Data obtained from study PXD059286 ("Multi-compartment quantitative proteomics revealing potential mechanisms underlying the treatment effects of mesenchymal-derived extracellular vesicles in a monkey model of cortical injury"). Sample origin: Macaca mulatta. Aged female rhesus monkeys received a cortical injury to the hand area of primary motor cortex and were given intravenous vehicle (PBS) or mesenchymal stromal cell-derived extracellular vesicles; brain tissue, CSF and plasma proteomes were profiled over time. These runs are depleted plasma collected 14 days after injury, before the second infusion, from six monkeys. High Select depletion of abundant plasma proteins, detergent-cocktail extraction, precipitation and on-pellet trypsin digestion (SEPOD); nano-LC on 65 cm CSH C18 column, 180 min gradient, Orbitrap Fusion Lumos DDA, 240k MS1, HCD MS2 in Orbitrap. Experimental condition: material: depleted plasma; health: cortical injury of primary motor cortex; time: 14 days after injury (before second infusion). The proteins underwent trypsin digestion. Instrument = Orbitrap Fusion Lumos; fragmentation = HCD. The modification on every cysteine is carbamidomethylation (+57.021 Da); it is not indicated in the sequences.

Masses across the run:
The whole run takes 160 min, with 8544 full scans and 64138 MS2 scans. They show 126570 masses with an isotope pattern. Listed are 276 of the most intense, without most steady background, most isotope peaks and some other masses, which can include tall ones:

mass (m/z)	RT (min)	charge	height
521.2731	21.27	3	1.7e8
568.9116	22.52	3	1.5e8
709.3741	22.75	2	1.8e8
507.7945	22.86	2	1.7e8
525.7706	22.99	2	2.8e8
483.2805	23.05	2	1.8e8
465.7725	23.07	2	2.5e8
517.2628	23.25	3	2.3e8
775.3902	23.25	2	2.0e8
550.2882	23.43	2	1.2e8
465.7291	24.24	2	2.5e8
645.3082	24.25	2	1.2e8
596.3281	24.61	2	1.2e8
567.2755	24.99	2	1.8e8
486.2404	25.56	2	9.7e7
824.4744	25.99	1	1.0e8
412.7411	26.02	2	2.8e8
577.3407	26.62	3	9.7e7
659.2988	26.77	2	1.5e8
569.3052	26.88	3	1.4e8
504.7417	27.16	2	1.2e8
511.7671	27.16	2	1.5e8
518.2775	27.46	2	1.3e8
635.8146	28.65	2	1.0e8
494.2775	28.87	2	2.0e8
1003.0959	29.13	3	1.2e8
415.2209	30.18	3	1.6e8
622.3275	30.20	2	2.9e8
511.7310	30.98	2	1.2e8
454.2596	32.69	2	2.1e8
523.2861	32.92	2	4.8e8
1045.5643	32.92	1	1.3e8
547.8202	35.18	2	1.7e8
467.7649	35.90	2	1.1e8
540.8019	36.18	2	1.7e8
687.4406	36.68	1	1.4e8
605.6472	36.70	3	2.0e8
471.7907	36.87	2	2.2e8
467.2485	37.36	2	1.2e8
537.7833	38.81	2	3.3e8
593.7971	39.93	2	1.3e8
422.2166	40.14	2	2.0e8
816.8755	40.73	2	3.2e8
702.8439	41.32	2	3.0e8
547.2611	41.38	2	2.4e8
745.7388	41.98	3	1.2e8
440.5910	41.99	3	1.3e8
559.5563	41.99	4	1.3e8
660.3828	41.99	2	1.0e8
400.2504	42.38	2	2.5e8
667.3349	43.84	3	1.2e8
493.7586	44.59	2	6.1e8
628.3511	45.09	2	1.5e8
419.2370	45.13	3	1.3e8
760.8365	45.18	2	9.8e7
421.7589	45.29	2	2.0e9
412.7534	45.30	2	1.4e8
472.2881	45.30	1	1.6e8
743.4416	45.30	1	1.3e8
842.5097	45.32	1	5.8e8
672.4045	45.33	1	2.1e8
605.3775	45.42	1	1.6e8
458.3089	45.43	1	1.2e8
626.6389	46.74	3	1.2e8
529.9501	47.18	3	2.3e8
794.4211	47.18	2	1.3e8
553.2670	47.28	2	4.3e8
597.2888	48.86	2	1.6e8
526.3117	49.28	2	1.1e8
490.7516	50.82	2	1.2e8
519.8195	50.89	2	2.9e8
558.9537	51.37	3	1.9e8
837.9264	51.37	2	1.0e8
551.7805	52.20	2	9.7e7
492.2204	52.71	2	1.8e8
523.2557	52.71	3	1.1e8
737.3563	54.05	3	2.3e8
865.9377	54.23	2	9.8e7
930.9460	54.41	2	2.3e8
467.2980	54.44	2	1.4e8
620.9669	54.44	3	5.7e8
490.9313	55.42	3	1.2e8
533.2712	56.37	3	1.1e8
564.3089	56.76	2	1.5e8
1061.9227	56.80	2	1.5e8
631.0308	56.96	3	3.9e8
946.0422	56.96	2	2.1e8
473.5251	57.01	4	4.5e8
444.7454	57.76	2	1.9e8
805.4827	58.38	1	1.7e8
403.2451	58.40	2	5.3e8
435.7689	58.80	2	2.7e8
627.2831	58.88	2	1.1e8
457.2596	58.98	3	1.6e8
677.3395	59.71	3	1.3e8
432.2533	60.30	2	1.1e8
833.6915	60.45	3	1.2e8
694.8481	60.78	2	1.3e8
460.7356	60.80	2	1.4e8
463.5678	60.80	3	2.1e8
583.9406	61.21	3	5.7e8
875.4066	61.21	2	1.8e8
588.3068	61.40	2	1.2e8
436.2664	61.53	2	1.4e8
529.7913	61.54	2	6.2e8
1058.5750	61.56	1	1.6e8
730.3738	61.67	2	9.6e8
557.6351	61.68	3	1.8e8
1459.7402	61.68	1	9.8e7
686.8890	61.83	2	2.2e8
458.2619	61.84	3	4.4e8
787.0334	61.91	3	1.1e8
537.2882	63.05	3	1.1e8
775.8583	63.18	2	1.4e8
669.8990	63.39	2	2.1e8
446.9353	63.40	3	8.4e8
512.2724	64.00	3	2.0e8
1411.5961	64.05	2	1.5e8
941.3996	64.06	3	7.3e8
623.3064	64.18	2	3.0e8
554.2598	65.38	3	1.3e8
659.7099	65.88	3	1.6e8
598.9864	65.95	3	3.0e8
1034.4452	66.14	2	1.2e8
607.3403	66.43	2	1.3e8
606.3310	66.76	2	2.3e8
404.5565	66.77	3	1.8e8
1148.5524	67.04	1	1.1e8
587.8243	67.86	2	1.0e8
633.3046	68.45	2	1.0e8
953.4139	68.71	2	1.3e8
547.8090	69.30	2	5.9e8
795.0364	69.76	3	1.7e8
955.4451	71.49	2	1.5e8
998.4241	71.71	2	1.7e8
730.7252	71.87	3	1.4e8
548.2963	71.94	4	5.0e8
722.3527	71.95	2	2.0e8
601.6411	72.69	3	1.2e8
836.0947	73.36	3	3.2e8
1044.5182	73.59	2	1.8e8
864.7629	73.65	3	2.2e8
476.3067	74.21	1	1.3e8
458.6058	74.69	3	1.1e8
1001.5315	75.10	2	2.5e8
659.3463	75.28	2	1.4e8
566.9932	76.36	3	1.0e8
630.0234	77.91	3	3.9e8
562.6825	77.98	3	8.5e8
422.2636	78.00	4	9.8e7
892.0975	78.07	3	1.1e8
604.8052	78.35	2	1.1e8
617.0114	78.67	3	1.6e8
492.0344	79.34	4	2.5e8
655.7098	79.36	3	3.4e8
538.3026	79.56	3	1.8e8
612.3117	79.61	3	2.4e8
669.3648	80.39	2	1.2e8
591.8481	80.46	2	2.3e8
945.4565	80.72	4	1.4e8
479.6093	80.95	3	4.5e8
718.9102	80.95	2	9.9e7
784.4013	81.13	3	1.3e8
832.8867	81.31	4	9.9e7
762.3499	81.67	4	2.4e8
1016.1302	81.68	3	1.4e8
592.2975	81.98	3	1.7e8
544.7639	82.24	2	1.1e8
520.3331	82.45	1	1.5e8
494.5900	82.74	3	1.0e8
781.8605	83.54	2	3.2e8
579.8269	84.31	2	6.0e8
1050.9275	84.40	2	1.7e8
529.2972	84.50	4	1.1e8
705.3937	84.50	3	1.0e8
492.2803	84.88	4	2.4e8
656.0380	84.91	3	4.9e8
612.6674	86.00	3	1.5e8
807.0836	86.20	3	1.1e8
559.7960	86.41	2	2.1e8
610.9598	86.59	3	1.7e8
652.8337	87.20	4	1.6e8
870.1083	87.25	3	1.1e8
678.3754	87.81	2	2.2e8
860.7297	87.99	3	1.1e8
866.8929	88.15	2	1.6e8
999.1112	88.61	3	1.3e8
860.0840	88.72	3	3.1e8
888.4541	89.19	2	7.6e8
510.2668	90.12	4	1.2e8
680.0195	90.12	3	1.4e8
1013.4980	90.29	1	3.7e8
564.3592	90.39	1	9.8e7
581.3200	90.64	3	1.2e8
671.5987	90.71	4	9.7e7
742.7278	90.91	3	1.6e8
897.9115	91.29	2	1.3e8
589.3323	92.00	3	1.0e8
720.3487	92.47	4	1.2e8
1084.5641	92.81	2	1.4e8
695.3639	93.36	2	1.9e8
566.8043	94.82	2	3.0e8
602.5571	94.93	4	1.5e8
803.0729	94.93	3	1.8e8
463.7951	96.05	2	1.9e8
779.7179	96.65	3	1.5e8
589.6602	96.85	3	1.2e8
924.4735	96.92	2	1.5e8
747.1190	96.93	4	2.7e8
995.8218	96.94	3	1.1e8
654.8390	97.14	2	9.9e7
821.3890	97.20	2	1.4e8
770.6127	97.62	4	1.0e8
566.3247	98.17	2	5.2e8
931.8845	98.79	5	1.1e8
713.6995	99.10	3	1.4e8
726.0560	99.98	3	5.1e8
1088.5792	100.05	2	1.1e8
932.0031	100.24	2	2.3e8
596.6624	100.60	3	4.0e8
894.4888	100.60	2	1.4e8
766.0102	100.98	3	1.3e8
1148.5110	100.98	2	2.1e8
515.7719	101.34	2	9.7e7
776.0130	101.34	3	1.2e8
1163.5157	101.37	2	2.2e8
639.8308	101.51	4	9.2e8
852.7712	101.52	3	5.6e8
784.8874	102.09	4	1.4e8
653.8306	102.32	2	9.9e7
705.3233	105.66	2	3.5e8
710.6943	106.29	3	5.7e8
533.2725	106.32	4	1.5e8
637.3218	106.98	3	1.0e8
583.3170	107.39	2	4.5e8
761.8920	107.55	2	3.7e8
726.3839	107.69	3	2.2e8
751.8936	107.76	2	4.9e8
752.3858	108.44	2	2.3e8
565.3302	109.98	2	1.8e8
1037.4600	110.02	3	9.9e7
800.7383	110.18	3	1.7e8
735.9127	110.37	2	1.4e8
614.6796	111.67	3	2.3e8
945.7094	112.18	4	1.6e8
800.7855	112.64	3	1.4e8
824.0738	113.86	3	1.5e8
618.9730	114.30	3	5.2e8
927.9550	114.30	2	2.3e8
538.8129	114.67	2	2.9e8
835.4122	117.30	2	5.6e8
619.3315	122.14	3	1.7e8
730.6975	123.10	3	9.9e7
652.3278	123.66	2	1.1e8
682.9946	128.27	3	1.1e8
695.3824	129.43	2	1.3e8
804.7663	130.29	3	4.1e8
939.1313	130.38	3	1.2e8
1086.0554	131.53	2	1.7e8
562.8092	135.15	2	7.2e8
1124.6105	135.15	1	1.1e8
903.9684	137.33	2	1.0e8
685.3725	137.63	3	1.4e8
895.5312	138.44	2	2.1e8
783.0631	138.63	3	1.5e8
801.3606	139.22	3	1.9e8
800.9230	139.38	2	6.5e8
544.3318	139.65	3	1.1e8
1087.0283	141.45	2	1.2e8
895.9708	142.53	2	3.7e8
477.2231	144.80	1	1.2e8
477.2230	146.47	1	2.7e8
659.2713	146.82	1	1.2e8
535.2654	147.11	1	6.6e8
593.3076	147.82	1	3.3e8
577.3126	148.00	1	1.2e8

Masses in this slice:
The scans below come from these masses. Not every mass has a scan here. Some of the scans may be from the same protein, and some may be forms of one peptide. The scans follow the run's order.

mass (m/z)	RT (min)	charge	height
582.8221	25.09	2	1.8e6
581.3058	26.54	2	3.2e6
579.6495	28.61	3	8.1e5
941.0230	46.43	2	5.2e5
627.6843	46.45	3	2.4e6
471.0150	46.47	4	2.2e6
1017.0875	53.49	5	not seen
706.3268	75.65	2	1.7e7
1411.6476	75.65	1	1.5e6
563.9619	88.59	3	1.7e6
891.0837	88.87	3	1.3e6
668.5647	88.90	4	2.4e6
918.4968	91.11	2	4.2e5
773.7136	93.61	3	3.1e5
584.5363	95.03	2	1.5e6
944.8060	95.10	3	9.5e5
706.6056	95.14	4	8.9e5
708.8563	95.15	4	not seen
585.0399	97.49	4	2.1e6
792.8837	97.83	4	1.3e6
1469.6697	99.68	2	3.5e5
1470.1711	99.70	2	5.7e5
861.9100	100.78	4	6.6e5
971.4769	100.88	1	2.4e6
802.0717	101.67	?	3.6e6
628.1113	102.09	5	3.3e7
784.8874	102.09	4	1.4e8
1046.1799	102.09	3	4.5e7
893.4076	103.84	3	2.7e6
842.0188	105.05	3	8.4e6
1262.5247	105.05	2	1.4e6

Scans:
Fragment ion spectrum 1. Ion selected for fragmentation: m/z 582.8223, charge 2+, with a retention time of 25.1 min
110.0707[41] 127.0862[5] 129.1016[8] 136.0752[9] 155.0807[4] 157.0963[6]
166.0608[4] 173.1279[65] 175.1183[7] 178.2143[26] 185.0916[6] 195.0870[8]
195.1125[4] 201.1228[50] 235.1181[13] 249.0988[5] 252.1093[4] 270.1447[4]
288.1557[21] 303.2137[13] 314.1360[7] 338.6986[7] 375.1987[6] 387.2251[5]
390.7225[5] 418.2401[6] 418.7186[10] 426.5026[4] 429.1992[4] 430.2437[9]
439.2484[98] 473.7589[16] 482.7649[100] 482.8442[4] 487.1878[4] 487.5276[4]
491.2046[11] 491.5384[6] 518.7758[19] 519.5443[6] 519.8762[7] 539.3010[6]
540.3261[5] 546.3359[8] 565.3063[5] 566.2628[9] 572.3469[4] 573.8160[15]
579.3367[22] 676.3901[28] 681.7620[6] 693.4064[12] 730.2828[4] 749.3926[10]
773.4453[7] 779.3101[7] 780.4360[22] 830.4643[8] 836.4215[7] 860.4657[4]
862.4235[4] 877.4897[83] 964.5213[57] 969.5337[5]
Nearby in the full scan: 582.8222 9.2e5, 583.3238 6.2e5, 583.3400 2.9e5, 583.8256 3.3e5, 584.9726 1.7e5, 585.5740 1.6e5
Rank 1: SLSPSFKDRK (99%)
Protein: CD5 molecule like (CD5L, A0A5F8AC66)
Interpreted peaks: 129.1016 is y1-H2O, 157.0963 is internal-SP-CO, 173.1279 is a2, 185.0916 is internal-SP, 201.1228 is b2, 270.1447 is b3-H2O, 288.1557 is b3, 303.2137 is y2, 390.7225 is y6^2, 418.2401 is y3, 430.2437 is y7-H2O^2, 439.2484 is y7^2, 473.7589 is y8-H2O^2, 482.7649 is y8^2, 539.3010 is y9^2, 546.3359 is y4, 573.8160 is parent-H2O^2, 693.4064 is y5, 780.4360 is y6, 860.4657 is y7-NH3, 862.4235 is b8, 877.4897 is y7, 964.5213 is y8

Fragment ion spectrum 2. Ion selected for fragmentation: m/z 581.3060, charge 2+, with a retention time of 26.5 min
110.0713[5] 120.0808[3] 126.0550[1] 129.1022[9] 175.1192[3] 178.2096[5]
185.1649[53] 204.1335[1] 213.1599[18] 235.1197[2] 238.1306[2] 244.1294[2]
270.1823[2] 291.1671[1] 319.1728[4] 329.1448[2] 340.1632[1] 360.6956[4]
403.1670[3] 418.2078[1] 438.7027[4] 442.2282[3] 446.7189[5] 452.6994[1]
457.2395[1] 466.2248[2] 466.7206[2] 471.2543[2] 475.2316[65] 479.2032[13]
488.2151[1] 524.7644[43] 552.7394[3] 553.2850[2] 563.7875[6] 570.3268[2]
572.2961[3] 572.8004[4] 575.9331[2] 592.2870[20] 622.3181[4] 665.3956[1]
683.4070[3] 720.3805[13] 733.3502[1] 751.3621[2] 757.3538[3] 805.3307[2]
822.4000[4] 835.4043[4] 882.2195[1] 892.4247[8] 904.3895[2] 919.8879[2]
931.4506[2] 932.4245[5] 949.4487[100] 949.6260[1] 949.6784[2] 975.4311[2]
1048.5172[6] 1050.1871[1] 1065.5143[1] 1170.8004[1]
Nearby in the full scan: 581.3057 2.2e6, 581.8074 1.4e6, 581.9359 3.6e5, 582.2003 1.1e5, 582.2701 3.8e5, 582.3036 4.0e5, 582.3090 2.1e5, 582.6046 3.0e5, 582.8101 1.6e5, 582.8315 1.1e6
Rank 1: LVGGDKLCSGR (99%)
Protein: CD5 molecule like (CD5L, A0A5F8AC66)
Interpreted peaks: 175.1192 is y1, 185.1649 is a2, 213.1599 is b2, 244.1294 is internal-DK, 270.1823 is b3, 319.1728 is y3, 329.1448 is internal-VGGD, 360.6956 is y6^2, 418.2078 is y7^2, 442.2282 is b5, 446.7189 is y8^2, 466.2248 is y9-H2O^2, 466.7206 is y9-NH3^2, 475.2316 is y9^2, 479.2032 is y4, 524.7644 is y10^2, 570.3268 is b6, 572.2961 is parent-H2O^2, 572.8004 is parent-NH3^2, 592.2870 is y5, 665.3956 is b7-H2O, 683.4070 is b7, 720.3805 is y6, 835.4043 is y7, 892.4247 is y8, 931.4506 is y9-H2O, 932.4245 is y9-NH3, 949.4487 is y9, 1048.5172 is y10
Further peaks fit a co-eluting peptide: ETSSHHSGVAEFPSSGK, 3+, precursor 581.94. Ions: 204.1335 is y2, 291.1671 is y3, 622.3181 is y6, 751.3621 is y7, 822.4000 is y8, 1065.5143 is y11

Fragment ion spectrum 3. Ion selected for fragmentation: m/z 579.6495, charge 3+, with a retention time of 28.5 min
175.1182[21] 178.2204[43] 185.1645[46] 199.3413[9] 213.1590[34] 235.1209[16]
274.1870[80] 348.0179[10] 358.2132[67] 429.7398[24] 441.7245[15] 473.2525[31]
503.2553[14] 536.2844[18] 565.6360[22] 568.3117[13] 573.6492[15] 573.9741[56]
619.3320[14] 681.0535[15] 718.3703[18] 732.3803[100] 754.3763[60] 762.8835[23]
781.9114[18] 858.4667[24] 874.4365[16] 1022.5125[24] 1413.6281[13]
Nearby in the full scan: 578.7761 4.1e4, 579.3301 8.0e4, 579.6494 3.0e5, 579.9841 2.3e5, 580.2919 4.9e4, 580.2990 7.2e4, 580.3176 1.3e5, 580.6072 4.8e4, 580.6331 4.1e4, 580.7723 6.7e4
Rank 1: LVGGLHRCEGRVEVR (90%)
Protein: CD5 molecule like (CD5L, A0A5F8AC66)
Interpreted peaks: 175.1182 is y1, 185.1645 is a2, 213.1590 is b2, 274.1870 is y2, 358.2132 is y6^2, 503.2553 is b9-NH3^2, 573.6492 is parent-H2O^3, 573.9741 is parent-NH3^3, 732.3803 is b13^2, 754.3763 is y13-NH3^2, 762.8835 is y13^2, 781.9114 is b14^2, 1022.5125 is b9

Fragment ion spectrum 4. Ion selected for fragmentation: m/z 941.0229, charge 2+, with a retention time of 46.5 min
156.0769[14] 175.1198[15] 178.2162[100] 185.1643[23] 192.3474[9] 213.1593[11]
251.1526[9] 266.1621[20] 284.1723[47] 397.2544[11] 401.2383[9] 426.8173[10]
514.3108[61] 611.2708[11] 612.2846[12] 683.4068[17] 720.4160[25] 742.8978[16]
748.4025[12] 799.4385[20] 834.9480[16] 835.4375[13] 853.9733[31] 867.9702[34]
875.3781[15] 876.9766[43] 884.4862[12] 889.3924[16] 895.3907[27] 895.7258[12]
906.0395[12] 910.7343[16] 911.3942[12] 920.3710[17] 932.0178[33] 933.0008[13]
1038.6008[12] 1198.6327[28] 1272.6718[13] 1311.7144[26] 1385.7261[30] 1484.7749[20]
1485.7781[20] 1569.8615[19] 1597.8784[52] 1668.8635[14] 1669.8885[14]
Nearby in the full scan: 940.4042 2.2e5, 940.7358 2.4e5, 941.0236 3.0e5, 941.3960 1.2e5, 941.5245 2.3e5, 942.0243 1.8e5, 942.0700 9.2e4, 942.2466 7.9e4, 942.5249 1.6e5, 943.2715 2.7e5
Compared with scan 2, this peptide measures about 719.43 Da heavier. Recurring here: scan 2's b2 and b7. Shifted by that mass, divided by the ion's charge: scan 2's y3 to 1038.6008 (y9 here), y4 to 1198.6327 (y10 here), y5 to 1311.7144 (y11 here), y6^2 to 720.4160 (y12^2 here), y9 to 1668.8635 (y15 here).
Rank 1: LVGGDKLCSGRLEVLHK (99%)
Protein: CD5 molecule like (CD5L, A0A5F8AC66)
Interpreted peaks: 185.1643 is a2, 213.1593 is b2, 266.1621 is y2-H2O, 284.1723 is y2, 397.2544 is y3, 683.4068 is b7, 720.4160 is y12^2, 742.8978 is b14^2, 799.4385 is b15^2, 834.9480 is y15^2, 867.9702 is b16^2, 884.4862 is y16^2, 932.0178 is parent-H2O^2, 1038.6008 is y9, 1198.6327 is y10, 1311.7144 is y11, 1385.7261 is b13, 1484.7749 is b14, 1485.7781 is b14 iso1, 1597.8784 is b15, 1668.8635 is y15

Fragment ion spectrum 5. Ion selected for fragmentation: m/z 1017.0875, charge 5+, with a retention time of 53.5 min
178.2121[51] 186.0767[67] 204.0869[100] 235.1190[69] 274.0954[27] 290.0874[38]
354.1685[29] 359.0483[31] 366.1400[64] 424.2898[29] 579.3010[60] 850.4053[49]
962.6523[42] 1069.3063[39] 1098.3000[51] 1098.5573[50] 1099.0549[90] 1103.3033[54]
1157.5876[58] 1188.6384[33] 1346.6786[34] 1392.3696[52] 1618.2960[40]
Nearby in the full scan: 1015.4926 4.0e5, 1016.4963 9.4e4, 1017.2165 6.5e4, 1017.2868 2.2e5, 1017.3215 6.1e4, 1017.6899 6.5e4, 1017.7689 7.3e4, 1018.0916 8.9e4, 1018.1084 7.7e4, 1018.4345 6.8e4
Rank 1: unknown

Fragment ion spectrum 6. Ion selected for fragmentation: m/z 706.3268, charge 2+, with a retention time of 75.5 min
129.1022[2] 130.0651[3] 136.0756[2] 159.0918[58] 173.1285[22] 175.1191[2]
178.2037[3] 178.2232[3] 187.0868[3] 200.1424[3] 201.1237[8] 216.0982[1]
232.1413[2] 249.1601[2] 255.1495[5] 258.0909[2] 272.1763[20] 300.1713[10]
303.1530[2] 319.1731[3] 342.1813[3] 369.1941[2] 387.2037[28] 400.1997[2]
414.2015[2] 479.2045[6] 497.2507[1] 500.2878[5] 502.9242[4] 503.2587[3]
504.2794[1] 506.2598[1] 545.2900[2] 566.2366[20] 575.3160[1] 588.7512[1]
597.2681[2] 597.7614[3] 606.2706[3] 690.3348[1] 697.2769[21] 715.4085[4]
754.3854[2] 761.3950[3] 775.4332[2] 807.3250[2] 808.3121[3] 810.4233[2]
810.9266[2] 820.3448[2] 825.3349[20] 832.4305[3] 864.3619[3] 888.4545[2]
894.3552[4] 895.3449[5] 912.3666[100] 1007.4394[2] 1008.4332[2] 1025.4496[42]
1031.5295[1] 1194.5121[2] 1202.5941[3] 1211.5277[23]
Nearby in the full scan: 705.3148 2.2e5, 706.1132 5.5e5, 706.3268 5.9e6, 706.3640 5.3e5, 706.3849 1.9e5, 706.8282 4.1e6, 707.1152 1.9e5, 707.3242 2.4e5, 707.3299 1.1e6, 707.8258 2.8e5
Rank 1: SIWLSQMSCSGR (99%)
Protein: CD5 molecule like (CD5L, A0A5F8AC66)
Interpreted peaks: 159.0918 is Imm-W, 173.1285 is a2, 175.1191 is y1, 201.1237 is b2, 216.0982 is internal-SQ, 232.1413 is y2, 272.1763 is internal-IW-CO, 300.1713 is internal-IW, 319.1731 is y3, 369.1941 is b3-H2O, 387.2037 is b3, 479.2045 is y4, 500.2878 is b4, 566.2366 is y5, 597.2681 is y10-H2O^2, 597.7614 is y10-NH3^2, 606.2706 is y10^2, 697.2769 is y6, 807.3250 is y7-H2O, 808.3121 is y7-NH3, 825.3349 is y7, 894.3552 is y8-H2O, 895.3449 is y8-NH3, 912.3666 is y8, 1007.4394 is y9-H2O, 1008.4332 is y9-NH3, 1025.4496 is y9, 1194.5121 is y10-NH3, 1211.5277 is y10
Further peaks fit a co-eluting peptide: GRQYQGHLAVTTHGLPCLAWASAQAK, 4+, precursor 706.11. Ions: 504.2794 is y5, 575.3160 is y6, 690.3348 is b6, 761.3950 is y7, 832.4305 is y8, 1202.5941 is y11

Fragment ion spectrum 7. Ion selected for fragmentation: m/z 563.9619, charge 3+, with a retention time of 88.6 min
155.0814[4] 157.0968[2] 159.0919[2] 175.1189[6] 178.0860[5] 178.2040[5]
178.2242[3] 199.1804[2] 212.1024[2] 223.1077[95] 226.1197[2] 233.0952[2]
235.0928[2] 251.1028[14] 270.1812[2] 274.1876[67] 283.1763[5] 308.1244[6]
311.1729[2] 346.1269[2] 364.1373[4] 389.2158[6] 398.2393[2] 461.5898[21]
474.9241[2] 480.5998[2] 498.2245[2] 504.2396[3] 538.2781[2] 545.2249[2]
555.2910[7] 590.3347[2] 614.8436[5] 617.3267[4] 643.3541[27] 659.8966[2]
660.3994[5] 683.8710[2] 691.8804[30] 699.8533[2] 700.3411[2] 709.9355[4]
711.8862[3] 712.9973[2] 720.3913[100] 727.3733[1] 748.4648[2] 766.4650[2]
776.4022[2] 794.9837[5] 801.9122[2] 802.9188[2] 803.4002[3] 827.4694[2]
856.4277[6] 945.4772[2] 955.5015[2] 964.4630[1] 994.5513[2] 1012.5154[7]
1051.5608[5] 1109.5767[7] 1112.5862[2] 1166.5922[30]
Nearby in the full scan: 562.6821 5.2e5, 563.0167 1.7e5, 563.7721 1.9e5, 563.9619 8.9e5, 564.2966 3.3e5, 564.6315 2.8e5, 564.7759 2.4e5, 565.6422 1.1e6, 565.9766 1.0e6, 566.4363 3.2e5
Rank 1: SYGPGVGRIWLDDVR (99%)
Protein: CD5 molecule like (CD5L, A0A5F8AC66)
Interpreted peaks: 155.0814 is internal-GP, 157.0968 is internal-GV, 159.0919 is Imm-W, 175.1189 is y1, 212.1024 is internal-GPG, 223.1077 is a2, 233.0952 is b2-H2O, 251.1028 is b2, 274.1876 is y2, 308.1244 is b3, 311.1729 is internal-GPGV, 389.2158 is y3, 461.5898 is y12^3, 480.5998 is y13^3, 504.2396 is y4, 614.8436 is y10^2, 617.3267 is y5, 643.3541 is y11^2, 691.8804 is y12^2, 700.3411 is b13-NH3^2, 720.3913 is y13^2, 803.4002 is y6, 1112.5862 is y9-NH3

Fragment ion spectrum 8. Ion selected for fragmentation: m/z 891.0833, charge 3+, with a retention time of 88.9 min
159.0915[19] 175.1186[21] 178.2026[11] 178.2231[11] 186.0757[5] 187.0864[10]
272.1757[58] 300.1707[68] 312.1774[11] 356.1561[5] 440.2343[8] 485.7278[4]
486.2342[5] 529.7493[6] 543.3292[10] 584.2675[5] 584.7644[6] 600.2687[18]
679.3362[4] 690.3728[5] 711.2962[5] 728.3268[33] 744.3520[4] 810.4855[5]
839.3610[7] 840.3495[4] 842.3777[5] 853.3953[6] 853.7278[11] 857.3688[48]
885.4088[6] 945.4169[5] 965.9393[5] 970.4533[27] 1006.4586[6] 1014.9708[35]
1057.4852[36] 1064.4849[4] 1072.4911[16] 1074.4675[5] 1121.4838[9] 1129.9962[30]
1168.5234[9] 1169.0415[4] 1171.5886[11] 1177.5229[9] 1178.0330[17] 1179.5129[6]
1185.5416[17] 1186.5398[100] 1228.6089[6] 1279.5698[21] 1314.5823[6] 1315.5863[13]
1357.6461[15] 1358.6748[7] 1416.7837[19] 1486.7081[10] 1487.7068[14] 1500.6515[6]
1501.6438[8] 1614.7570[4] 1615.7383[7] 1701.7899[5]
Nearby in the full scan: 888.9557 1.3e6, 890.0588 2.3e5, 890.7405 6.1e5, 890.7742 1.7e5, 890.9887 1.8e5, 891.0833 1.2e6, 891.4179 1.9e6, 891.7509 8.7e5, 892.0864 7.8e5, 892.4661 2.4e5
Rank 1: IWLDDVRCLGEEQSLEQCQHR (99%)
Protein: CD5 molecule like (CD5L, A0A5F8AC66)
Interpreted peaks: 159.0915 is Imm-W, 175.1186 is y1, 272.1757 is a2, 300.1707 is b2, 312.1774 is y2, 356.1561 is y5-NH3^2, 440.2343 is y3, 485.7278 is y7^2, 486.2342 is internal-DDVR, 584.2675 is y9-H2O^2, 584.7644 is y9-NH3^2, 600.2687 is y4, 679.3362 is b11^2, 711.2962 is y5-NH3, 728.3268 is y5, 839.3610 is y6-H2O, 840.3495 is y6-NH3, 857.3688 is y6, 885.4088 is parent-NH3^3, 970.4533 is y7, 1006.4586 is y16-NH3^2, 1014.9708 is y16^2, 1057.4852 is y8, 1072.4911 is y17^2, 1121.4838 is y18-NH3^2, 1129.9962 is y18^2, 1168.5234 is y9-NH3, 1171.5886 is b9, 1177.5229 is y19-H2O^2, 1178.0330 is y19-NH3^2, 1185.5416 is y9, 1186.5398 is y19^2, 1228.6089 is b10, 1279.5698 is y20^2, 1314.5823 is y10, 1357.6461 is b11, 1486.7081 is b12, 1487.7068 is b12 iso1, 1500.6515 is y12, 1501.6438 is y12 iso1, 1614.7570 is b13, 1701.7899 is b14

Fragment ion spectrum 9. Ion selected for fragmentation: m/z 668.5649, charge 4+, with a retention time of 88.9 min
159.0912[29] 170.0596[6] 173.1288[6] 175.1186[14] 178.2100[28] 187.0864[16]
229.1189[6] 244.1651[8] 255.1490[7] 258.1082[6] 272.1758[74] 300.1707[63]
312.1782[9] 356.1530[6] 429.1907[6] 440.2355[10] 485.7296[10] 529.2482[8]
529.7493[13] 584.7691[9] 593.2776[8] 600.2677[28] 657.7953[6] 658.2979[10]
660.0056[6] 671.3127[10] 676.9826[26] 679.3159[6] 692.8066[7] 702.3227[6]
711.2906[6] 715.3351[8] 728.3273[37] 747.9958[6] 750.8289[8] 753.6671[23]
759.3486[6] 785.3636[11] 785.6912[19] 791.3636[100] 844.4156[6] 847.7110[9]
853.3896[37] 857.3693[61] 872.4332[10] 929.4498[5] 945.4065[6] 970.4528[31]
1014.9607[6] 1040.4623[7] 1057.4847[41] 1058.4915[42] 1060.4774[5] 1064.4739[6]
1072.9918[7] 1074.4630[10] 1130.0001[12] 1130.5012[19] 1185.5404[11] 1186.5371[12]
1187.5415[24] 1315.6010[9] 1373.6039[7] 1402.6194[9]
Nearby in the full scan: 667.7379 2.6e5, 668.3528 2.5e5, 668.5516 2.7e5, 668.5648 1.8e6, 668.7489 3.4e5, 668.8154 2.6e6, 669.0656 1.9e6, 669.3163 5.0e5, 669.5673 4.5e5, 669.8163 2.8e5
Same neutral mass as scan 8, in a different charge state and at about the same time. The peaks in common include scan 8's y6, y7, y7^2, y8, y9, y16^2, y18^2 and y19^2.
Rank 1: IWLDDVRCLGEEQSLEQCQHR (99%)
Protein: CD5 molecule like (CD5L, A0A5F8AC66)
Interpreted peaks: 159.0912 is Imm-W, 175.1186 is y1, 229.1189 is internal-LD, 258.1082 is internal-EQ, 272.1758 is a2, 300.1707 is b2, 312.1782 is y2, 356.1530 is y5-NH3^2, 429.1907 is y6^2, 440.2355 is y3, 485.7296 is y7^2, 529.2482 is y8^2, 584.7691 is y9-NH3^2, 593.2776 is y9^2, 600.2677 is y4, 657.7953 is y10^2, 658.2979 is y10^2 iso1, 676.9826 is y16^3, 711.2906 is y5-NH3, 728.3273 is y5, 750.8289 is y12^2, 753.6671 is y18^3, 791.3636 is y19^3, 853.3896 is y20^3, 857.3693 is y6, 970.4528 is y7, 1014.9607 is y16^2, 1040.4623 is y8-NH3, 1057.4847 is y8, 1058.4915 is y8 iso1, 1130.0001 is y18^2, 1130.5012 is y18^2 iso1, 1185.5404 is y9, 1186.5371 is y19^2

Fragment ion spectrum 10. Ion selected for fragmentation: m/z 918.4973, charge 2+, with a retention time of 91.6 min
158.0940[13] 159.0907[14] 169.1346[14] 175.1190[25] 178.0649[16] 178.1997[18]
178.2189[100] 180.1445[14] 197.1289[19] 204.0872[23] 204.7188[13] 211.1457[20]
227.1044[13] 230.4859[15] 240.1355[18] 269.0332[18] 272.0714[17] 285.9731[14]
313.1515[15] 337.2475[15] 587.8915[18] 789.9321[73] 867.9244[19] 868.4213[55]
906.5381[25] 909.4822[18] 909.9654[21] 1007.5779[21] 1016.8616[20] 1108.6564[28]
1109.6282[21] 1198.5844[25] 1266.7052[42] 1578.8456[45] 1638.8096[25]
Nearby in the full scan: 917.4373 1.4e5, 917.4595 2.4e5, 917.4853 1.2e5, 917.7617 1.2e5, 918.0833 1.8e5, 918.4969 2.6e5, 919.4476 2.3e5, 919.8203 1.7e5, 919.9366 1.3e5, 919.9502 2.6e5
Rank 1: KEPSQGTTTFAVTSILR (90%)
Protein: IGHA*22 (IGHA, A0AA48P8J6)
Interpreted peaks: 158.0940 is y1-NH3, 175.1190 is y1, 240.1355 is b2-H2O, 313.1515 is internal-PSQ, 789.9321 is y15^2, 906.5381 is y8, 909.4822 is parent-H2O^2, 1007.5779 is y9, 1266.7052 is y12, 1578.8456 is y15

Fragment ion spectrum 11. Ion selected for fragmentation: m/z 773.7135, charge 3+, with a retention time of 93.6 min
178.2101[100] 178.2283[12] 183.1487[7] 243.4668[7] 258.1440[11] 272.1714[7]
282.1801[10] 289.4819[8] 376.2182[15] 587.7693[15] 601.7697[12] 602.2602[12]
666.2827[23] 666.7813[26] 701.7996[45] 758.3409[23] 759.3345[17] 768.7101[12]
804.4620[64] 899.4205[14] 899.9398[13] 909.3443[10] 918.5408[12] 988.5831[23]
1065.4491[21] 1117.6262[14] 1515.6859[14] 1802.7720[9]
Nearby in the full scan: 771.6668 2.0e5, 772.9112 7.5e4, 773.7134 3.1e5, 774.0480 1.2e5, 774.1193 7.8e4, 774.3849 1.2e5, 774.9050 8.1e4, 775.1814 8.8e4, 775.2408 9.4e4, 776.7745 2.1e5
Rank 1: KGD(-18.01)TFSCMVGHEALPLAFTQK (15%); else KGDTFS(-18.01)CMVGHEALPLAFTQK (10%); else KGDT(-18.01)FSCMVGHEALPLAFTQK (10%)
Too few site-determining ions to place the modification firmly.
Protein: IGHA*22 (IGHA, A0AA48P8J6), if the peptide is right
Interpreted peaks under the best match: 258.1440 is y2-NH3, 282.1801 is internal-ALP, 376.2182 is y3, 666.2827 is b12^2, 666.7813 is b12^2 iso1, 701.7996 is b13^2, 758.3409 is b14^2, 804.4620 is y7, 988.5831 is y9, 1065.4491 is b10, 1117.6262 is y10, 1515.6859 is b14

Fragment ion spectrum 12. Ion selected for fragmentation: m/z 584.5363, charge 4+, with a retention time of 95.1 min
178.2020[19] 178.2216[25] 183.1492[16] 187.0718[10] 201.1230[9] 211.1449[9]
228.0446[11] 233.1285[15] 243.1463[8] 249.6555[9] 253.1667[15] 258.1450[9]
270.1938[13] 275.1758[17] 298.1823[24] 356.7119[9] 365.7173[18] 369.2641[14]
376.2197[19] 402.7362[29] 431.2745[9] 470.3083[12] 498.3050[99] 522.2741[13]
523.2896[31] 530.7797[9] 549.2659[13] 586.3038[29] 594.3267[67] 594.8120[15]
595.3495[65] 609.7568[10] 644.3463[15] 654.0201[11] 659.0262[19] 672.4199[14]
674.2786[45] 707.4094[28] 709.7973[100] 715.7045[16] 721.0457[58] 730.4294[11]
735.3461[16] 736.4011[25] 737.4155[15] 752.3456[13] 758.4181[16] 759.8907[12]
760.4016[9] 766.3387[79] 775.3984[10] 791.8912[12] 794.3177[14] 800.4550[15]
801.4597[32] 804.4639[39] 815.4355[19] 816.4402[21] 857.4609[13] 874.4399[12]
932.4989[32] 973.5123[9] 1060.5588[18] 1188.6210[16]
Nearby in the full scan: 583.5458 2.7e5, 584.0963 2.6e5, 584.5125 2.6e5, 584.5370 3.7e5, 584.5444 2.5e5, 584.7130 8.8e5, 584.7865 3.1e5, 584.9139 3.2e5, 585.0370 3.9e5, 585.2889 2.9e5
Rank 1: KGDTFS(-18.01)CM(+15.99)VGHEALPLAFTQK (65%); else KGD(-18.01)TFSCM(+15.99)VGHEALPLAFTQK (10%); else KGDT(-18.01)FSCM(+15.99)VGHEALPLAFTQK (10%)
Too few site-determining ions to place the modification firmly.
Protein: IGHA*22 (IGHA, A0AA48P8J6), if the peptide is right
Interpreted peaks under the best match: 258.1450 is y2-NH3, 275.1758 is y2, 376.2197 is y3, 402.7362 is y7^2, 523.2896 is y4, 549.2659 is b5, 594.3267 is y5, 609.7568 is b11^2, 674.2786 is b12^2, 707.4094 is y6, 709.7973 is b13^2, 766.3387 is b14^2, 804.4639 is y7

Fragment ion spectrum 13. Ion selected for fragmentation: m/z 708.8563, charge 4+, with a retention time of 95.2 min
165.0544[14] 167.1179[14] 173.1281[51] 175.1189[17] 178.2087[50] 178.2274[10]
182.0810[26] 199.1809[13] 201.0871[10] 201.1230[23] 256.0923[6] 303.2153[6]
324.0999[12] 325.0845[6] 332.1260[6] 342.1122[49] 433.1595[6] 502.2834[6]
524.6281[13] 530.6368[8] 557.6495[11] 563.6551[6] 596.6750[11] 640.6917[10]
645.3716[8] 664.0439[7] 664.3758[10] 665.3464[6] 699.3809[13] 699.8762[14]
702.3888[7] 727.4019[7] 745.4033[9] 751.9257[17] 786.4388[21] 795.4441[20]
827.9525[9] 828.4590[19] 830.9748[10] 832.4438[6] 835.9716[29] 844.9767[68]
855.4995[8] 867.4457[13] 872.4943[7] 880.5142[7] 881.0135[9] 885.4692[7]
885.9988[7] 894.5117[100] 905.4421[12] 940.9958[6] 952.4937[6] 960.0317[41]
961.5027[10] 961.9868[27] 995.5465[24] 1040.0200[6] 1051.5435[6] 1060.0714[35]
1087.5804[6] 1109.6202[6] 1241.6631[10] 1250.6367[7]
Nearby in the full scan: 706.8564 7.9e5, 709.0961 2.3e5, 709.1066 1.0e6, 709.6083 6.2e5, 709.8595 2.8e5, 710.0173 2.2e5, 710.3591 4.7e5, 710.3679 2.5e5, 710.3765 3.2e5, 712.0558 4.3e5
Rank 1: TIDRLAGKPTHVNVSVVMAEVDGTCY (99%)
Protein: IGHA*22 (IGHA, A0AA48P8J6)
Interpreted peaks: 182.0810 is y1, 201.0871 is internal-AE, 324.0999 is y2-H2O, 332.1260 is internal-MAE, 342.1122 is y2, 530.6368 is b15^3, 563.6551 is b16^3, 596.6750 is b17^3, 645.3716 is b12^2, 664.0439 is b19^3, 664.3758 is b19^3 iso1, 702.3888 is b13^2, 727.4019 is b7, 751.9257 is b14^2, 786.4388 is b15-H2O^2, 795.4441 is b15^2, 835.9716 is b16-H2O^2, 844.9767 is b16^2, 855.4995 is b8, 885.9988 is b17-NH3^2, 894.5117 is b17^2, 960.0317 is b18^2, 995.5465 is b19^2, 1051.5435 is b20-NH3^2, 1060.0714 is b20^2, 1109.6202 is b21^2

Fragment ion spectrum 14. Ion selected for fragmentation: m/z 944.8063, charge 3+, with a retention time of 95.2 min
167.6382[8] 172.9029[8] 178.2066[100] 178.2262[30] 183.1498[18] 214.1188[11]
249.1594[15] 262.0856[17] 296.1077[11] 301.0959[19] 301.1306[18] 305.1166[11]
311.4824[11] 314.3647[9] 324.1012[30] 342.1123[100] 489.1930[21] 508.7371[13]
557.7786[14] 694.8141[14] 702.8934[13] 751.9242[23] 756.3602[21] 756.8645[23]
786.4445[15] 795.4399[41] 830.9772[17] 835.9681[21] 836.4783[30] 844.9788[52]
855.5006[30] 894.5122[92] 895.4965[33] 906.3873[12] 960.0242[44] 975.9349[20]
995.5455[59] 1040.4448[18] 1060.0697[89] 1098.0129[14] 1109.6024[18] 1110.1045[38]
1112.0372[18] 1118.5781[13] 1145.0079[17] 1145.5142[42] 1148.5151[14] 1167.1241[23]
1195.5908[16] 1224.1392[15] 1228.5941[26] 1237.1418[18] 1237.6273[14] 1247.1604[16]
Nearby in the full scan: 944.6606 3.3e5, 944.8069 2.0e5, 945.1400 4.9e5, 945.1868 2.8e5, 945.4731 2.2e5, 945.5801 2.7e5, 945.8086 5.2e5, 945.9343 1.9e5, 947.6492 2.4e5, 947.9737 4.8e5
Same neutral mass as scan 13, in a different charge state and at about the same time. Shared peaks include that scan's b15^2, b16^2, b17^2, b18^2, b19^2, b20^2, b21^2 and y2.
Rank 1: TIDRLAGKPTHVNVSVVMAEVDGTCY (90%)
Protein: IGHA*22 (IGHA, A0AA48P8J6)
Interpreted peaks: 214.1188 is internal-VN, 262.0856 is internal-TC, 324.1012 is y2-H2O, 342.1123 is y2, 751.9242 is b14^2, 786.4445 is b15-H2O^2, 795.4399 is b15^2, 835.9681 is b16-H2O^2, 844.9788 is b16^2, 855.5006 is b8, 894.5122 is b17^2, 960.0242 is b18^2, 995.5455 is b19^2, 1060.0697 is b20^2, 1109.6024 is b21^2, 1110.1045 is b21^2 iso1, 1167.1241 is b22^2, 1237.1418 is b24-H2O^2, 1237.6273 is b24-NH3^2

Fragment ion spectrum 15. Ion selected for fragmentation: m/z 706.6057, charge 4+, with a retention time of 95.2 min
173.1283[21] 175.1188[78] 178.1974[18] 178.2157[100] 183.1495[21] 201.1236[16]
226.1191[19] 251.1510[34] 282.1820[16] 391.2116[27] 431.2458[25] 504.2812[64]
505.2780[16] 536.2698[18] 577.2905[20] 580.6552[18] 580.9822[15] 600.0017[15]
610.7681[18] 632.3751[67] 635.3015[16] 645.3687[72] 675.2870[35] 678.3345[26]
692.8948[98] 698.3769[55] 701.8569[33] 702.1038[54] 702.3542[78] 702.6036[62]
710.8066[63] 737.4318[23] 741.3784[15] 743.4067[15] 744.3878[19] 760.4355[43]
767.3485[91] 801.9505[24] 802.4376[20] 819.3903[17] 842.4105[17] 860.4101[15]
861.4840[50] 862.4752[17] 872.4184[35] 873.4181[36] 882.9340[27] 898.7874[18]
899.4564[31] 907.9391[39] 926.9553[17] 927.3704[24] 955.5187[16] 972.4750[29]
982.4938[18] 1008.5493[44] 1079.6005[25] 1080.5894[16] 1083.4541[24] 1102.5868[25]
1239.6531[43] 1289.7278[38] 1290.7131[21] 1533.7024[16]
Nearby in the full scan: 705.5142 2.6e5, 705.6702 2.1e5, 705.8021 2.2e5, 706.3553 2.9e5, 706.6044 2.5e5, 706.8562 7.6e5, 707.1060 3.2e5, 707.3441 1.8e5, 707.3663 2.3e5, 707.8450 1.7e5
Rank 1: KGDTFSCMVGHEALPLAFTQKTIDR at M+1 (99%)
Protein: IGHA*22 (IGHA, A0AA48P8J6)
Interpreted peaks: 175.1188 is y1, 282.1820 is internal-ALP, 431.2458 is y7^2, 504.2812 is y4, 505.2780 is internal-FTQK, 580.6552 is y15^3, 610.7681 is b11^2, 632.3751 is y5, 645.3687 is y11^2, 675.2870 is b12^2, 701.8569 is parent-H2O^4, 702.1038 is parent-NH3^4, 702.3542 is parent-NH3^4 iso1, 702.6036 is parent-NH3^4 iso2, 710.8066 is b13^2, 737.4318 is y13^2, 743.4067 is y6-NH3, 760.4355 is y6, 767.3485 is b14^2, 801.9505 is y14^2, 861.4840 is y7, 872.4184 is b16^2, 907.9391 is b17^2, 927.3704 is b8, 972.4750 is b18-H2O^2, 1008.5493 is y8, 1079.6005 is y9, 1289.7278 is y11, 1533.7024 is b14

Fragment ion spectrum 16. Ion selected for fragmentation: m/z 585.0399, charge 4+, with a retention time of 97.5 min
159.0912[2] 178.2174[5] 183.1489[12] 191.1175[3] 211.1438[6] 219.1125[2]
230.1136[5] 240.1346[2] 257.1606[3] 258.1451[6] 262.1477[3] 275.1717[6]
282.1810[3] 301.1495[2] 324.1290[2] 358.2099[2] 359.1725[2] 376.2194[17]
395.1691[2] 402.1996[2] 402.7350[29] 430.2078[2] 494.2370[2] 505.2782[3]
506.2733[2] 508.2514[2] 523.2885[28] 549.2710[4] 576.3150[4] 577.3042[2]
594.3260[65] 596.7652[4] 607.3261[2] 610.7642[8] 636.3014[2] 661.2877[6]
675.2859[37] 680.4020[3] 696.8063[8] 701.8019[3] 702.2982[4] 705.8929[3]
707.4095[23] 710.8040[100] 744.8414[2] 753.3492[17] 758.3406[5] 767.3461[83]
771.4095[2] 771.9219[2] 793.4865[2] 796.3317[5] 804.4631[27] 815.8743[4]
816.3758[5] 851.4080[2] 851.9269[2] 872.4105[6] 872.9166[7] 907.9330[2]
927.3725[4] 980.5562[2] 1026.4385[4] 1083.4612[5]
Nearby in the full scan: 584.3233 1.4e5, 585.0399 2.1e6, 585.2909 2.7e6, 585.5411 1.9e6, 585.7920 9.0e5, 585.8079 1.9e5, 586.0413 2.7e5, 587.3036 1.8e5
Rank 1: KGDTFSCMVGHEALPLAFTQK (99%)
Protein: IGHA*22 (IGHA, A0AA48P8J6)
Interpreted peaks: 183.1489 is internal-LP-CO, 191.1175 is internal-AF-CO, 211.1438 is internal-LP, 219.1125 is internal-AF, 230.1136 is internal-TQ, 257.1606 is y2-H2O, 258.1451 is y2-NH3, 262.1477 is y4^2, 275.1717 is y2, 282.1810 is internal-ALP, 301.1495 is b3, 324.1290 is internal-GHE, 358.2099 is y3-H2O, 376.2194 is y3, 395.1691 is internal-GHEA, 402.1996 is b4, 402.7350 is y7^2, 505.2782 is y4-H2O, 523.2885 is y4, 549.2710 is b5, 576.3150 is y5-H2O, 577.3042 is y5-NH3, 594.3260 is y5, 610.7642 is b11^2, 636.3014 is b6, 675.2859 is b12^2, 701.8019 is b13-H2O^2, 702.2982 is b13-H2O^2 iso1, 705.8929 is y13^2, 707.4095 is y6, 710.8040 is b13^2, 758.3406 is b14-H2O^2, 767.3461 is b14^2, 771.4095 is y14^2, 796.3317 is b7, 804.4631 is y7, 815.8743 is b15^2, 816.3758 is b15^2 iso1, 872.4105 is b16^2, 872.9166 is b16^2 iso1, 907.9330 is b17^2, 927.3725 is b8, 1026.4385 is b9, 1083.4612 is b10

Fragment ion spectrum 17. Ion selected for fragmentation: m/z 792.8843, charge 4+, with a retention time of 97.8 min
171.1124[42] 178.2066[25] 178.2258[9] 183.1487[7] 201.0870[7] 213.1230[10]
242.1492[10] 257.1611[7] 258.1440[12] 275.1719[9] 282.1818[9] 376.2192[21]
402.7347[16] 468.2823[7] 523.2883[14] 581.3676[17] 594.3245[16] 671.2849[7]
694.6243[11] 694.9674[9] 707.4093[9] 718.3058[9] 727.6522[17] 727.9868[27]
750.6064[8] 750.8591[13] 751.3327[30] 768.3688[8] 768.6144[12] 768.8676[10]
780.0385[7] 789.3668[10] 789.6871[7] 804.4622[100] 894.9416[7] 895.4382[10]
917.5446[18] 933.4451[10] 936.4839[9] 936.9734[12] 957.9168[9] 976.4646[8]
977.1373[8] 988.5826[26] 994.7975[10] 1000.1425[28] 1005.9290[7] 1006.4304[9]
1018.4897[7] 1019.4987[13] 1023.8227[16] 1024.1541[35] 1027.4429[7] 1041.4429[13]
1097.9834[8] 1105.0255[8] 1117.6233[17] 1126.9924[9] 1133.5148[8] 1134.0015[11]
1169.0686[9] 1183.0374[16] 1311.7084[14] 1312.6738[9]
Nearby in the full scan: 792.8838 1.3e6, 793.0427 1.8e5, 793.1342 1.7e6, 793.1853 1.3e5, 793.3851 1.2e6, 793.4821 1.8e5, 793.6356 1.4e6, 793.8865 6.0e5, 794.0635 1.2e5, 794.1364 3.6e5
Relative to scan 16, this peptide measures about 831.38 Da heavier. The peaks in common include scan 16's y2, y3, y4, y5, y6, y7 and y7^2. Moved by the same mass, divided by the ion's charge: that scan's b14^2 to 1183.0374 (b21^2 here).
Rank 1: VAAEDW(+31.99)KKGDTFSCMVGHEALPLAFTQK (85%)
Protein: IGHA*22 (IGHA, A0AA48P8J6)
Interpreted peaks: 171.1124 is b2, 201.0870 is internal-AE, 242.1492 is b3, 257.1611 is y2-H2O, 258.1440 is y2-NH3, 275.1719 is y2, 282.1818 is internal-ALP, 376.2192 is y3, 402.7347 is y7^2, 523.2883 is y4, 594.3245 is y5, 707.4093 is y6, 727.6522 is b19^3, 727.9868 is b19^3 iso1, 751.3327 is b20^3, 804.4622 is y7, 894.9416 is y16^2, 895.4382 is y16^2 iso1, 917.5446 is y8, 933.4451 is y24^3, 957.9168 is b17^2, 976.4646 is y25^3, 988.5826 is y9, 1000.1425 is y26^3, 1023.8227 is y27^3, 1024.1541 is y27^3 iso1, 1105.0255 is y20^2, 1117.6233 is y10, 1169.0686 is y21^2, 1183.0374 is b21^2, 1311.7084 is y12

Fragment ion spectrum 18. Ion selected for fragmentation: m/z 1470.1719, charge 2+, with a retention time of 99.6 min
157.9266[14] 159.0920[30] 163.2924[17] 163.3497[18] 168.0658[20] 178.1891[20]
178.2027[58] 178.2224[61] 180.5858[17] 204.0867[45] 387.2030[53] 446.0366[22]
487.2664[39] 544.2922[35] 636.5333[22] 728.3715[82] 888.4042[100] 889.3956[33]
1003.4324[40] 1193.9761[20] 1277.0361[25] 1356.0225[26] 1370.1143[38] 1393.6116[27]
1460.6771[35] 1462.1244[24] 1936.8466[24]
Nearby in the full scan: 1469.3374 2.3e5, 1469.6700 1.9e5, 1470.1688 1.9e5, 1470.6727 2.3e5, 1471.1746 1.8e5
Rank 1: SIWLSQMSCSGREATLQDCPSGPWGK at M+1 (90%)
Protein: CD5 molecule like (CD5L, A0A5F8AC66)
Interpreted peaks: 159.0920 is Imm-W, 387.2030 is b3, 487.2664 is y4, 544.2922 is y5, 728.3715 is y7, 888.4042 is y8, 1003.4324 is y9

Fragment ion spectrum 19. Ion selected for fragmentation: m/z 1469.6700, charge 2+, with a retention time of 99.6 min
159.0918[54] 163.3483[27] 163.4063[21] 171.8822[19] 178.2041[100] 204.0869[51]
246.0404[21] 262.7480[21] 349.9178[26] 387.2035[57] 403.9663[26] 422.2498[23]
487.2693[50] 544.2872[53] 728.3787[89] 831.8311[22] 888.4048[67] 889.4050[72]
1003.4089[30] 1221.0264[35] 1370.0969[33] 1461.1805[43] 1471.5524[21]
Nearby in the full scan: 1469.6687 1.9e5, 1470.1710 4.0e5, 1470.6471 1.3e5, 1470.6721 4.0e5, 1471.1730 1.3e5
Rank 1: SIWLSQMSCSGREATLQDCPSGPWGK (60%)
Protein: CD5 molecule like (CD5L, A0A5F8AC66), if the peptide is right
Interpreted peaks: 159.0918 is Imm-W, 387.2035 is b3, 487.2693 is y4, 544.2872 is y5, 728.3787 is y7, 888.4048 is y8, 889.4050 is y8 iso1, 1461.1805 is parent-NH3^2

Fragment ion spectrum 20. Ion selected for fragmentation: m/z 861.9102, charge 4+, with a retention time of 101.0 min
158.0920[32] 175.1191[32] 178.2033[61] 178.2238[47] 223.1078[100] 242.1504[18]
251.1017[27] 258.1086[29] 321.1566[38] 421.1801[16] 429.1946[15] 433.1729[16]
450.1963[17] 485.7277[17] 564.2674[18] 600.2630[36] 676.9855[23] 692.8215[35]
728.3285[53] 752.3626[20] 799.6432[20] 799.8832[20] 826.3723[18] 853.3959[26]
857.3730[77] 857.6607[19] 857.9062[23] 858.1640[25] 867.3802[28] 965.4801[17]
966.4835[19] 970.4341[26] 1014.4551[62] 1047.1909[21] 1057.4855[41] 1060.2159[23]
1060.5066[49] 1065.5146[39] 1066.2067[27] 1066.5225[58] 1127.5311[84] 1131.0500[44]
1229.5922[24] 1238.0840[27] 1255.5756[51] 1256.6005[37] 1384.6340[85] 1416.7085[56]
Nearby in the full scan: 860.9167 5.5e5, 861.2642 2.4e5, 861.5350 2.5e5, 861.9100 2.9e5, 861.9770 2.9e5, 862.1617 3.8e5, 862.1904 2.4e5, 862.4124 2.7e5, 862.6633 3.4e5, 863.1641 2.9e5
Against scan 9, this peptide measures about 773.38 Da heavier. Shared peaks include scan 9's y5, y6, y6^2, y7, y7^2, y8, y16^3 and y20^3.
Rank 1: SYGPGVGRIWLDDVRCLGEEQSLEQCQHR (90%)
Protein: CD5 molecule like (CD5L, A0A5F8AC66)
Interpreted peaks: 158.0920 is y1-NH3, 175.1191 is y1, 223.1078 is a2, 251.1017 is b2, 429.1946 is y6^2, 485.7277 is y7^2, 600.2630 is y4, 676.9855 is y16^3, 728.3285 is y5, 853.3959 is y20^3, 857.3730 is y6, 857.6607 is parent-NH3^4, 857.9062 is parent-NH3^4 iso1, 858.1640 is parent-NH3^4 iso2, 970.4341 is y7, 1057.4855 is y8, 1065.5146 is y27^3, 1229.5922 is b22-NH3^2, 1238.0840 is b22^2, 1416.7085 is b13

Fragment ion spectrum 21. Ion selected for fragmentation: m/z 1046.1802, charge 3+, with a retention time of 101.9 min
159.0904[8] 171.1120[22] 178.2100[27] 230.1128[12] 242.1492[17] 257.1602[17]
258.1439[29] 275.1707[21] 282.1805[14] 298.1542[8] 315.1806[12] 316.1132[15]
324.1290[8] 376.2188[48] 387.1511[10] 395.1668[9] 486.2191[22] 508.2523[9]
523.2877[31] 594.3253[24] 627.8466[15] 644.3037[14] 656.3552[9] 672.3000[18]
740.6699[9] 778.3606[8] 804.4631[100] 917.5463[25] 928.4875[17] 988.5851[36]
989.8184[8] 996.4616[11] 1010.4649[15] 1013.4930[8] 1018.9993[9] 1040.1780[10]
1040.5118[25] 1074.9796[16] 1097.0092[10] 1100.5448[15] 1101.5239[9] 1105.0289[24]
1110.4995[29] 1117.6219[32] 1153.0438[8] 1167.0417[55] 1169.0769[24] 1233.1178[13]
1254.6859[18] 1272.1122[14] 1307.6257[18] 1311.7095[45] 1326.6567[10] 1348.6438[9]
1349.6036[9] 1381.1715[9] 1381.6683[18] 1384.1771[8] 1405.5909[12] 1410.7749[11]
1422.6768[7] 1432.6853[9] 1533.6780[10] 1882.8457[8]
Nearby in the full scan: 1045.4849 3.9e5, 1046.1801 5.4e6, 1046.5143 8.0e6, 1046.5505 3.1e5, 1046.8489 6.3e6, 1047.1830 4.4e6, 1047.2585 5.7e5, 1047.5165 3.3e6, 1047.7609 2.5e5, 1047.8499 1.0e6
Against scan 17, the neutral mass is about 31.99 Da lighter. Recurring here: scan 17's y5, y7, y8, y9, y10, y12, y20^2 and y21^2. Moved by the same mass, divided by the ion's charge: that scan's b21^2 to 1167.0417.
Rank 1: VAAEDWKKGDTFSCMVGHEALPLAFTQK (99%)
Protein: IGHA*22 (IGHA, A0AA48P8J6)
Interpreted peaks: 159.0904 is Imm-W, 171.1120 is b2, 230.1128 is internal-TQ, 242.1492 is b3, 257.1602 is y2-H2O, 258.1439 is y2-NH3, 275.1707 is y2, 282.1805 is internal-ALP, 315.1806 is internal-WK, 316.1132 is internal-AED, 324.1290 is internal-GHE, 376.2188 is y3, 387.1511 is internal-AAED, 395.1668 is internal-GHEA, 486.2191 is b5, 523.2877 is y4, 594.3253 is y5, 627.8466 is y11^2, 644.3037 is a6, 656.3552 is y12^2, 672.3000 is b6, 804.4631 is y7, 917.5463 is y8, 928.4875 is b8, 988.5851 is y9, 1010.4649 is b18^2, 1018.9993 is y18^2, 1040.1780 is parent-H2O^3, 1040.5118 is parent-NH3^3, 1074.9796 is b19^2, 1100.5448 is b10, 1105.0289 is y20^2, 1110.4995 is b20^2, 1117.6219 is y10, 1167.0417 is b21^2, 1169.0769 is y21^2, 1233.1178 is y22^2, 1254.6859 is y11, 1272.1122 is b23^2, 1307.6257 is b24^2, 1311.7095 is y12, 1348.6438 is b12, 1381.1715 is b25^2, 1381.6683 is b25^2 iso1, 1410.7749 is y13, 1422.6768 is b26-H2O^2, 1882.8457 is b17

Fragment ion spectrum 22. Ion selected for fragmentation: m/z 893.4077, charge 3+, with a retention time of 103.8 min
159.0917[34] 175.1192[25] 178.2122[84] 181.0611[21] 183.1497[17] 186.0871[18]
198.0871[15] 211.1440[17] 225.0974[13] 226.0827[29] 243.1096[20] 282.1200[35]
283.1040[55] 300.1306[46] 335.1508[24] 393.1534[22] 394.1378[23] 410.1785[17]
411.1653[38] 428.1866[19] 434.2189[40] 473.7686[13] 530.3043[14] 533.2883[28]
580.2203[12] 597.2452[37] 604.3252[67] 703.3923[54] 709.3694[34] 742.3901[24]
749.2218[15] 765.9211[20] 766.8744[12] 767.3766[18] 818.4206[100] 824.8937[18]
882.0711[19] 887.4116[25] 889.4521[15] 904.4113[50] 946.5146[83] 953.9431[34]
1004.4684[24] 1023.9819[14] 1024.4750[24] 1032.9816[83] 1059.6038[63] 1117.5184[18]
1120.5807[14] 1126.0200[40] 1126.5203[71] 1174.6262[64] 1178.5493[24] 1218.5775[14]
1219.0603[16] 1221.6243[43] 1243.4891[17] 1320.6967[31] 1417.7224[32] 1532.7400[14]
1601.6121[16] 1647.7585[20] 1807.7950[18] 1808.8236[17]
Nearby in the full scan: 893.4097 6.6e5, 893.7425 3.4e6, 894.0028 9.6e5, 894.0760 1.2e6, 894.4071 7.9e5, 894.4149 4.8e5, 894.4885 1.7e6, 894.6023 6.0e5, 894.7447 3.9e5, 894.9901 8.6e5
Rank 1: QNGQWGTVCDDGWDIKDVAVVCR (99%)
Protein: CD5 molecule like (CD5L, A0A5F8AC66)
Interpreted peaks: 159.0917 is Imm-W, 175.1192 is y1, 186.0871 is internal-GQ, 225.0974 is b2-H2O, 226.0827 is b2-NH3, 243.1096 is b2, 282.1200 is b3-H2O, 283.1040 is b3-NH3, 300.1306 is b3, 335.1508 is y2, 410.1785 is b4-H2O, 411.1653 is b4-NH3, 428.1866 is b4, 434.2189 is y3, 530.3043 is y9^2, 533.2883 is y4, 597.2452 is b5-NH3, 604.3252 is y5, 703.3923 is y6, 709.3694 is y12^2, 766.8744 is y13^2, 767.3766 is y13^2 iso1, 818.4206 is y7, 887.4116 is parent-H2O^3, 904.4113 is y15^2, 946.5146 is y8, 953.9431 is y16^2, 1004.4684 is y17^2, 1023.9819 is y18-H2O^2, 1024.4750 is y18-NH3^2, 1032.9816 is y18^2, 1059.6038 is y9, 1126.0200 is y19^2, 1126.5203 is y19^2 iso1, 1174.6262 is y10, 1243.4891 is b11-H2O, 1417.7224 is y12, 1601.6121 is b14-H2O

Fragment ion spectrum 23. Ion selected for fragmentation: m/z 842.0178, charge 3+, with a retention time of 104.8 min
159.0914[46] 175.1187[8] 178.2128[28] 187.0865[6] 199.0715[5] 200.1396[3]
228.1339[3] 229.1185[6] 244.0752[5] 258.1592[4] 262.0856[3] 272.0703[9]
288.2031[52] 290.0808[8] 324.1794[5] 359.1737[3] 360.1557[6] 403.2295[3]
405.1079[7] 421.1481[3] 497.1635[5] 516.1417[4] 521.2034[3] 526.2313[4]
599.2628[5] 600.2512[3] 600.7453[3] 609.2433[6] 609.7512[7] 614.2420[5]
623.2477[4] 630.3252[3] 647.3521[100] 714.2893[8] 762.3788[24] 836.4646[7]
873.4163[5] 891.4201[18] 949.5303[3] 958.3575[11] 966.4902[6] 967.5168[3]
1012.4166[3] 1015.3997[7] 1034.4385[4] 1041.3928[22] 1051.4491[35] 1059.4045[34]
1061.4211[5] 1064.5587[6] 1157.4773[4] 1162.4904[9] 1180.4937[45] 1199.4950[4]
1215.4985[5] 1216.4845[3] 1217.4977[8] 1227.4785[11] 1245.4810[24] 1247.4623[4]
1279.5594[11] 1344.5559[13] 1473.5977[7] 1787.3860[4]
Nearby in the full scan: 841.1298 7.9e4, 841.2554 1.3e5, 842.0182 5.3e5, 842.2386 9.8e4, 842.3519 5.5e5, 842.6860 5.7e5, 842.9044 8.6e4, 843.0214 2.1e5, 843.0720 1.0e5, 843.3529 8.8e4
Rank 1: STCIHDEDTWVECEDPFDLR (99%)
Protein: CD5 molecule like (CD5L, A0A5F8AC66)
Interpreted peaks: 159.0914 is Imm-W, 175.1187 is y1, 229.1185 is internal-VE, 244.0752 is internal-TC-H2O, 262.0856 is internal-TC, 272.0703 is internal-EC-H2O, 288.2031 is y2, 290.0808 is internal-EC, 324.1794 is y5^2, 360.1557 is internal-DPF, 403.2295 is y3, 405.1079 is internal-CED, 497.1635 is internal-HDED, 521.2034 is b9-H2O^2, 526.2313 is y8^2, 599.2628 is b5, 614.2420 is b10-H2O^2, 623.2477 is b10^2, 630.3252 is y5-NH3, 647.3521 is y5, 714.2893 is b6, 762.3788 is y6, 873.4163 is y7-H2O, 891.4201 is y7, 958.3575 is b8, 1041.3928 is b9-H2O, 1051.4491 is y8, 1059.4045 is b9, 1061.4211 is b17^2, 1162.4904 is y9-H2O, 1180.4937 is y9, 1217.4977 is a10, 1227.4785 is b10-H2O, 1245.4810 is b10, 1279.5594 is y10, 1344.5559 is b11, 1473.5977 is b12

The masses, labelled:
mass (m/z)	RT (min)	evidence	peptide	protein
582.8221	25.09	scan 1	SLSPSFKDRK	CD5L
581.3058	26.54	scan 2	LVGGDKLCSGR	CD5L
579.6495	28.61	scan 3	LVGGLHRCEGRVEVR	CD5L
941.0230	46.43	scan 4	LVGGDKLCSGRLEVLHK	CD5L
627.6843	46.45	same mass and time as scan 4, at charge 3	LVGGDKLCSGRLEVLHK	CD5L
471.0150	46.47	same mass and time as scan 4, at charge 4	LVGGDKLCSGRLEVLHK	CD5L
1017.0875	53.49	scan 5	unknown	-
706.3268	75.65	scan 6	SIWLSQMSCSGR	CD5L
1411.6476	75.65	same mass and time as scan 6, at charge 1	SIWLSQMSCSGR	CD5L
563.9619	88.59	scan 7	SYGPGVGRIWLDDVR	CD5L
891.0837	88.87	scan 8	IWLDDVRCLGEEQSLEQCQHR	CD5L
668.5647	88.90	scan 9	IWLDDVRCLGEEQSLEQCQHR	CD5L
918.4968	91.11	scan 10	KEPSQGTTTFAVTSILR	IGHA
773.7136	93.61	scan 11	KGD(-18.01)TFSCMVGHEALPLAFTQK (only a guess)	IGHA, if the peptide is right
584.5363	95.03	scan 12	KGDTFS(-18.01)CM(+15.99)VGHEALPLAFTQK (uncertain)	IGHA, if the peptide is right
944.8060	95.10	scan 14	TIDRLAGKPTHVNVSVVMAEVDGTCY	IGHA
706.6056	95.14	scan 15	KGDTFSCMVGHEALPLAFTQKTIDR at M+1	IGHA
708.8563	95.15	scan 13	TIDRLAGKPTHVNVSVVMAEVDGTCY	IGHA
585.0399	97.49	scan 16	KGDTFSCMVGHEALPLAFTQK	IGHA
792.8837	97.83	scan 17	VAAEDW(+31.99)KKGDTFSCMVGHEALPLAFTQK	IGHA
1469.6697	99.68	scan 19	SIWLSQMSCSGREATLQDCPSGPWGK (uncertain)	CD5L, if the peptide is right
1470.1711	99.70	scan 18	SIWLSQMSCSGREATLQDCPSGPWGK at M+1	CD5L
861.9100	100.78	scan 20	SYGPGVGRIWLDDVRCLGEEQSLEQCQHR	CD5L
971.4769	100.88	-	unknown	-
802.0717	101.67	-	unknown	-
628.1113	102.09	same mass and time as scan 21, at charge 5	VAAEDWKKGDTFSCMVGHEALPLAFTQK	IGHA
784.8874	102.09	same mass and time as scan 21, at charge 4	VAAEDWKKGDTFSCMVGHEALPLAFTQK	IGHA
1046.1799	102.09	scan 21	VAAEDWKKGDTFSCMVGHEALPLAFTQK	IGHA
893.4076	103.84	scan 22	QNGQWGTVCDDGWDIKDVAVVCR	CD5L
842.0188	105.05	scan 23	STCIHDEDTWVECEDPFDLR	CD5L
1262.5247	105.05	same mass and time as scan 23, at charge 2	STCIHDEDTWVECEDPFDLR	CD5L

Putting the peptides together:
- Scans 1, 2, 3, 4, 6, 7, 8, 9, 18, 20, 22 and 23: 11 peptides of CD5 molecule like (CD5L, A0A5F8AC66). These scans cover residues 26-63, 200-262 and 290-328 of its 361 residues. Scan 19 may belong here too.
- Scans 10, 13, 14, 15, 16, 17 and 21: 5 peptides of IGHA*22 (IGHA, A0AA48P8J6). These scans cover residues 271-341 of its 341 residues. Scans 11 and 12 may belong here too.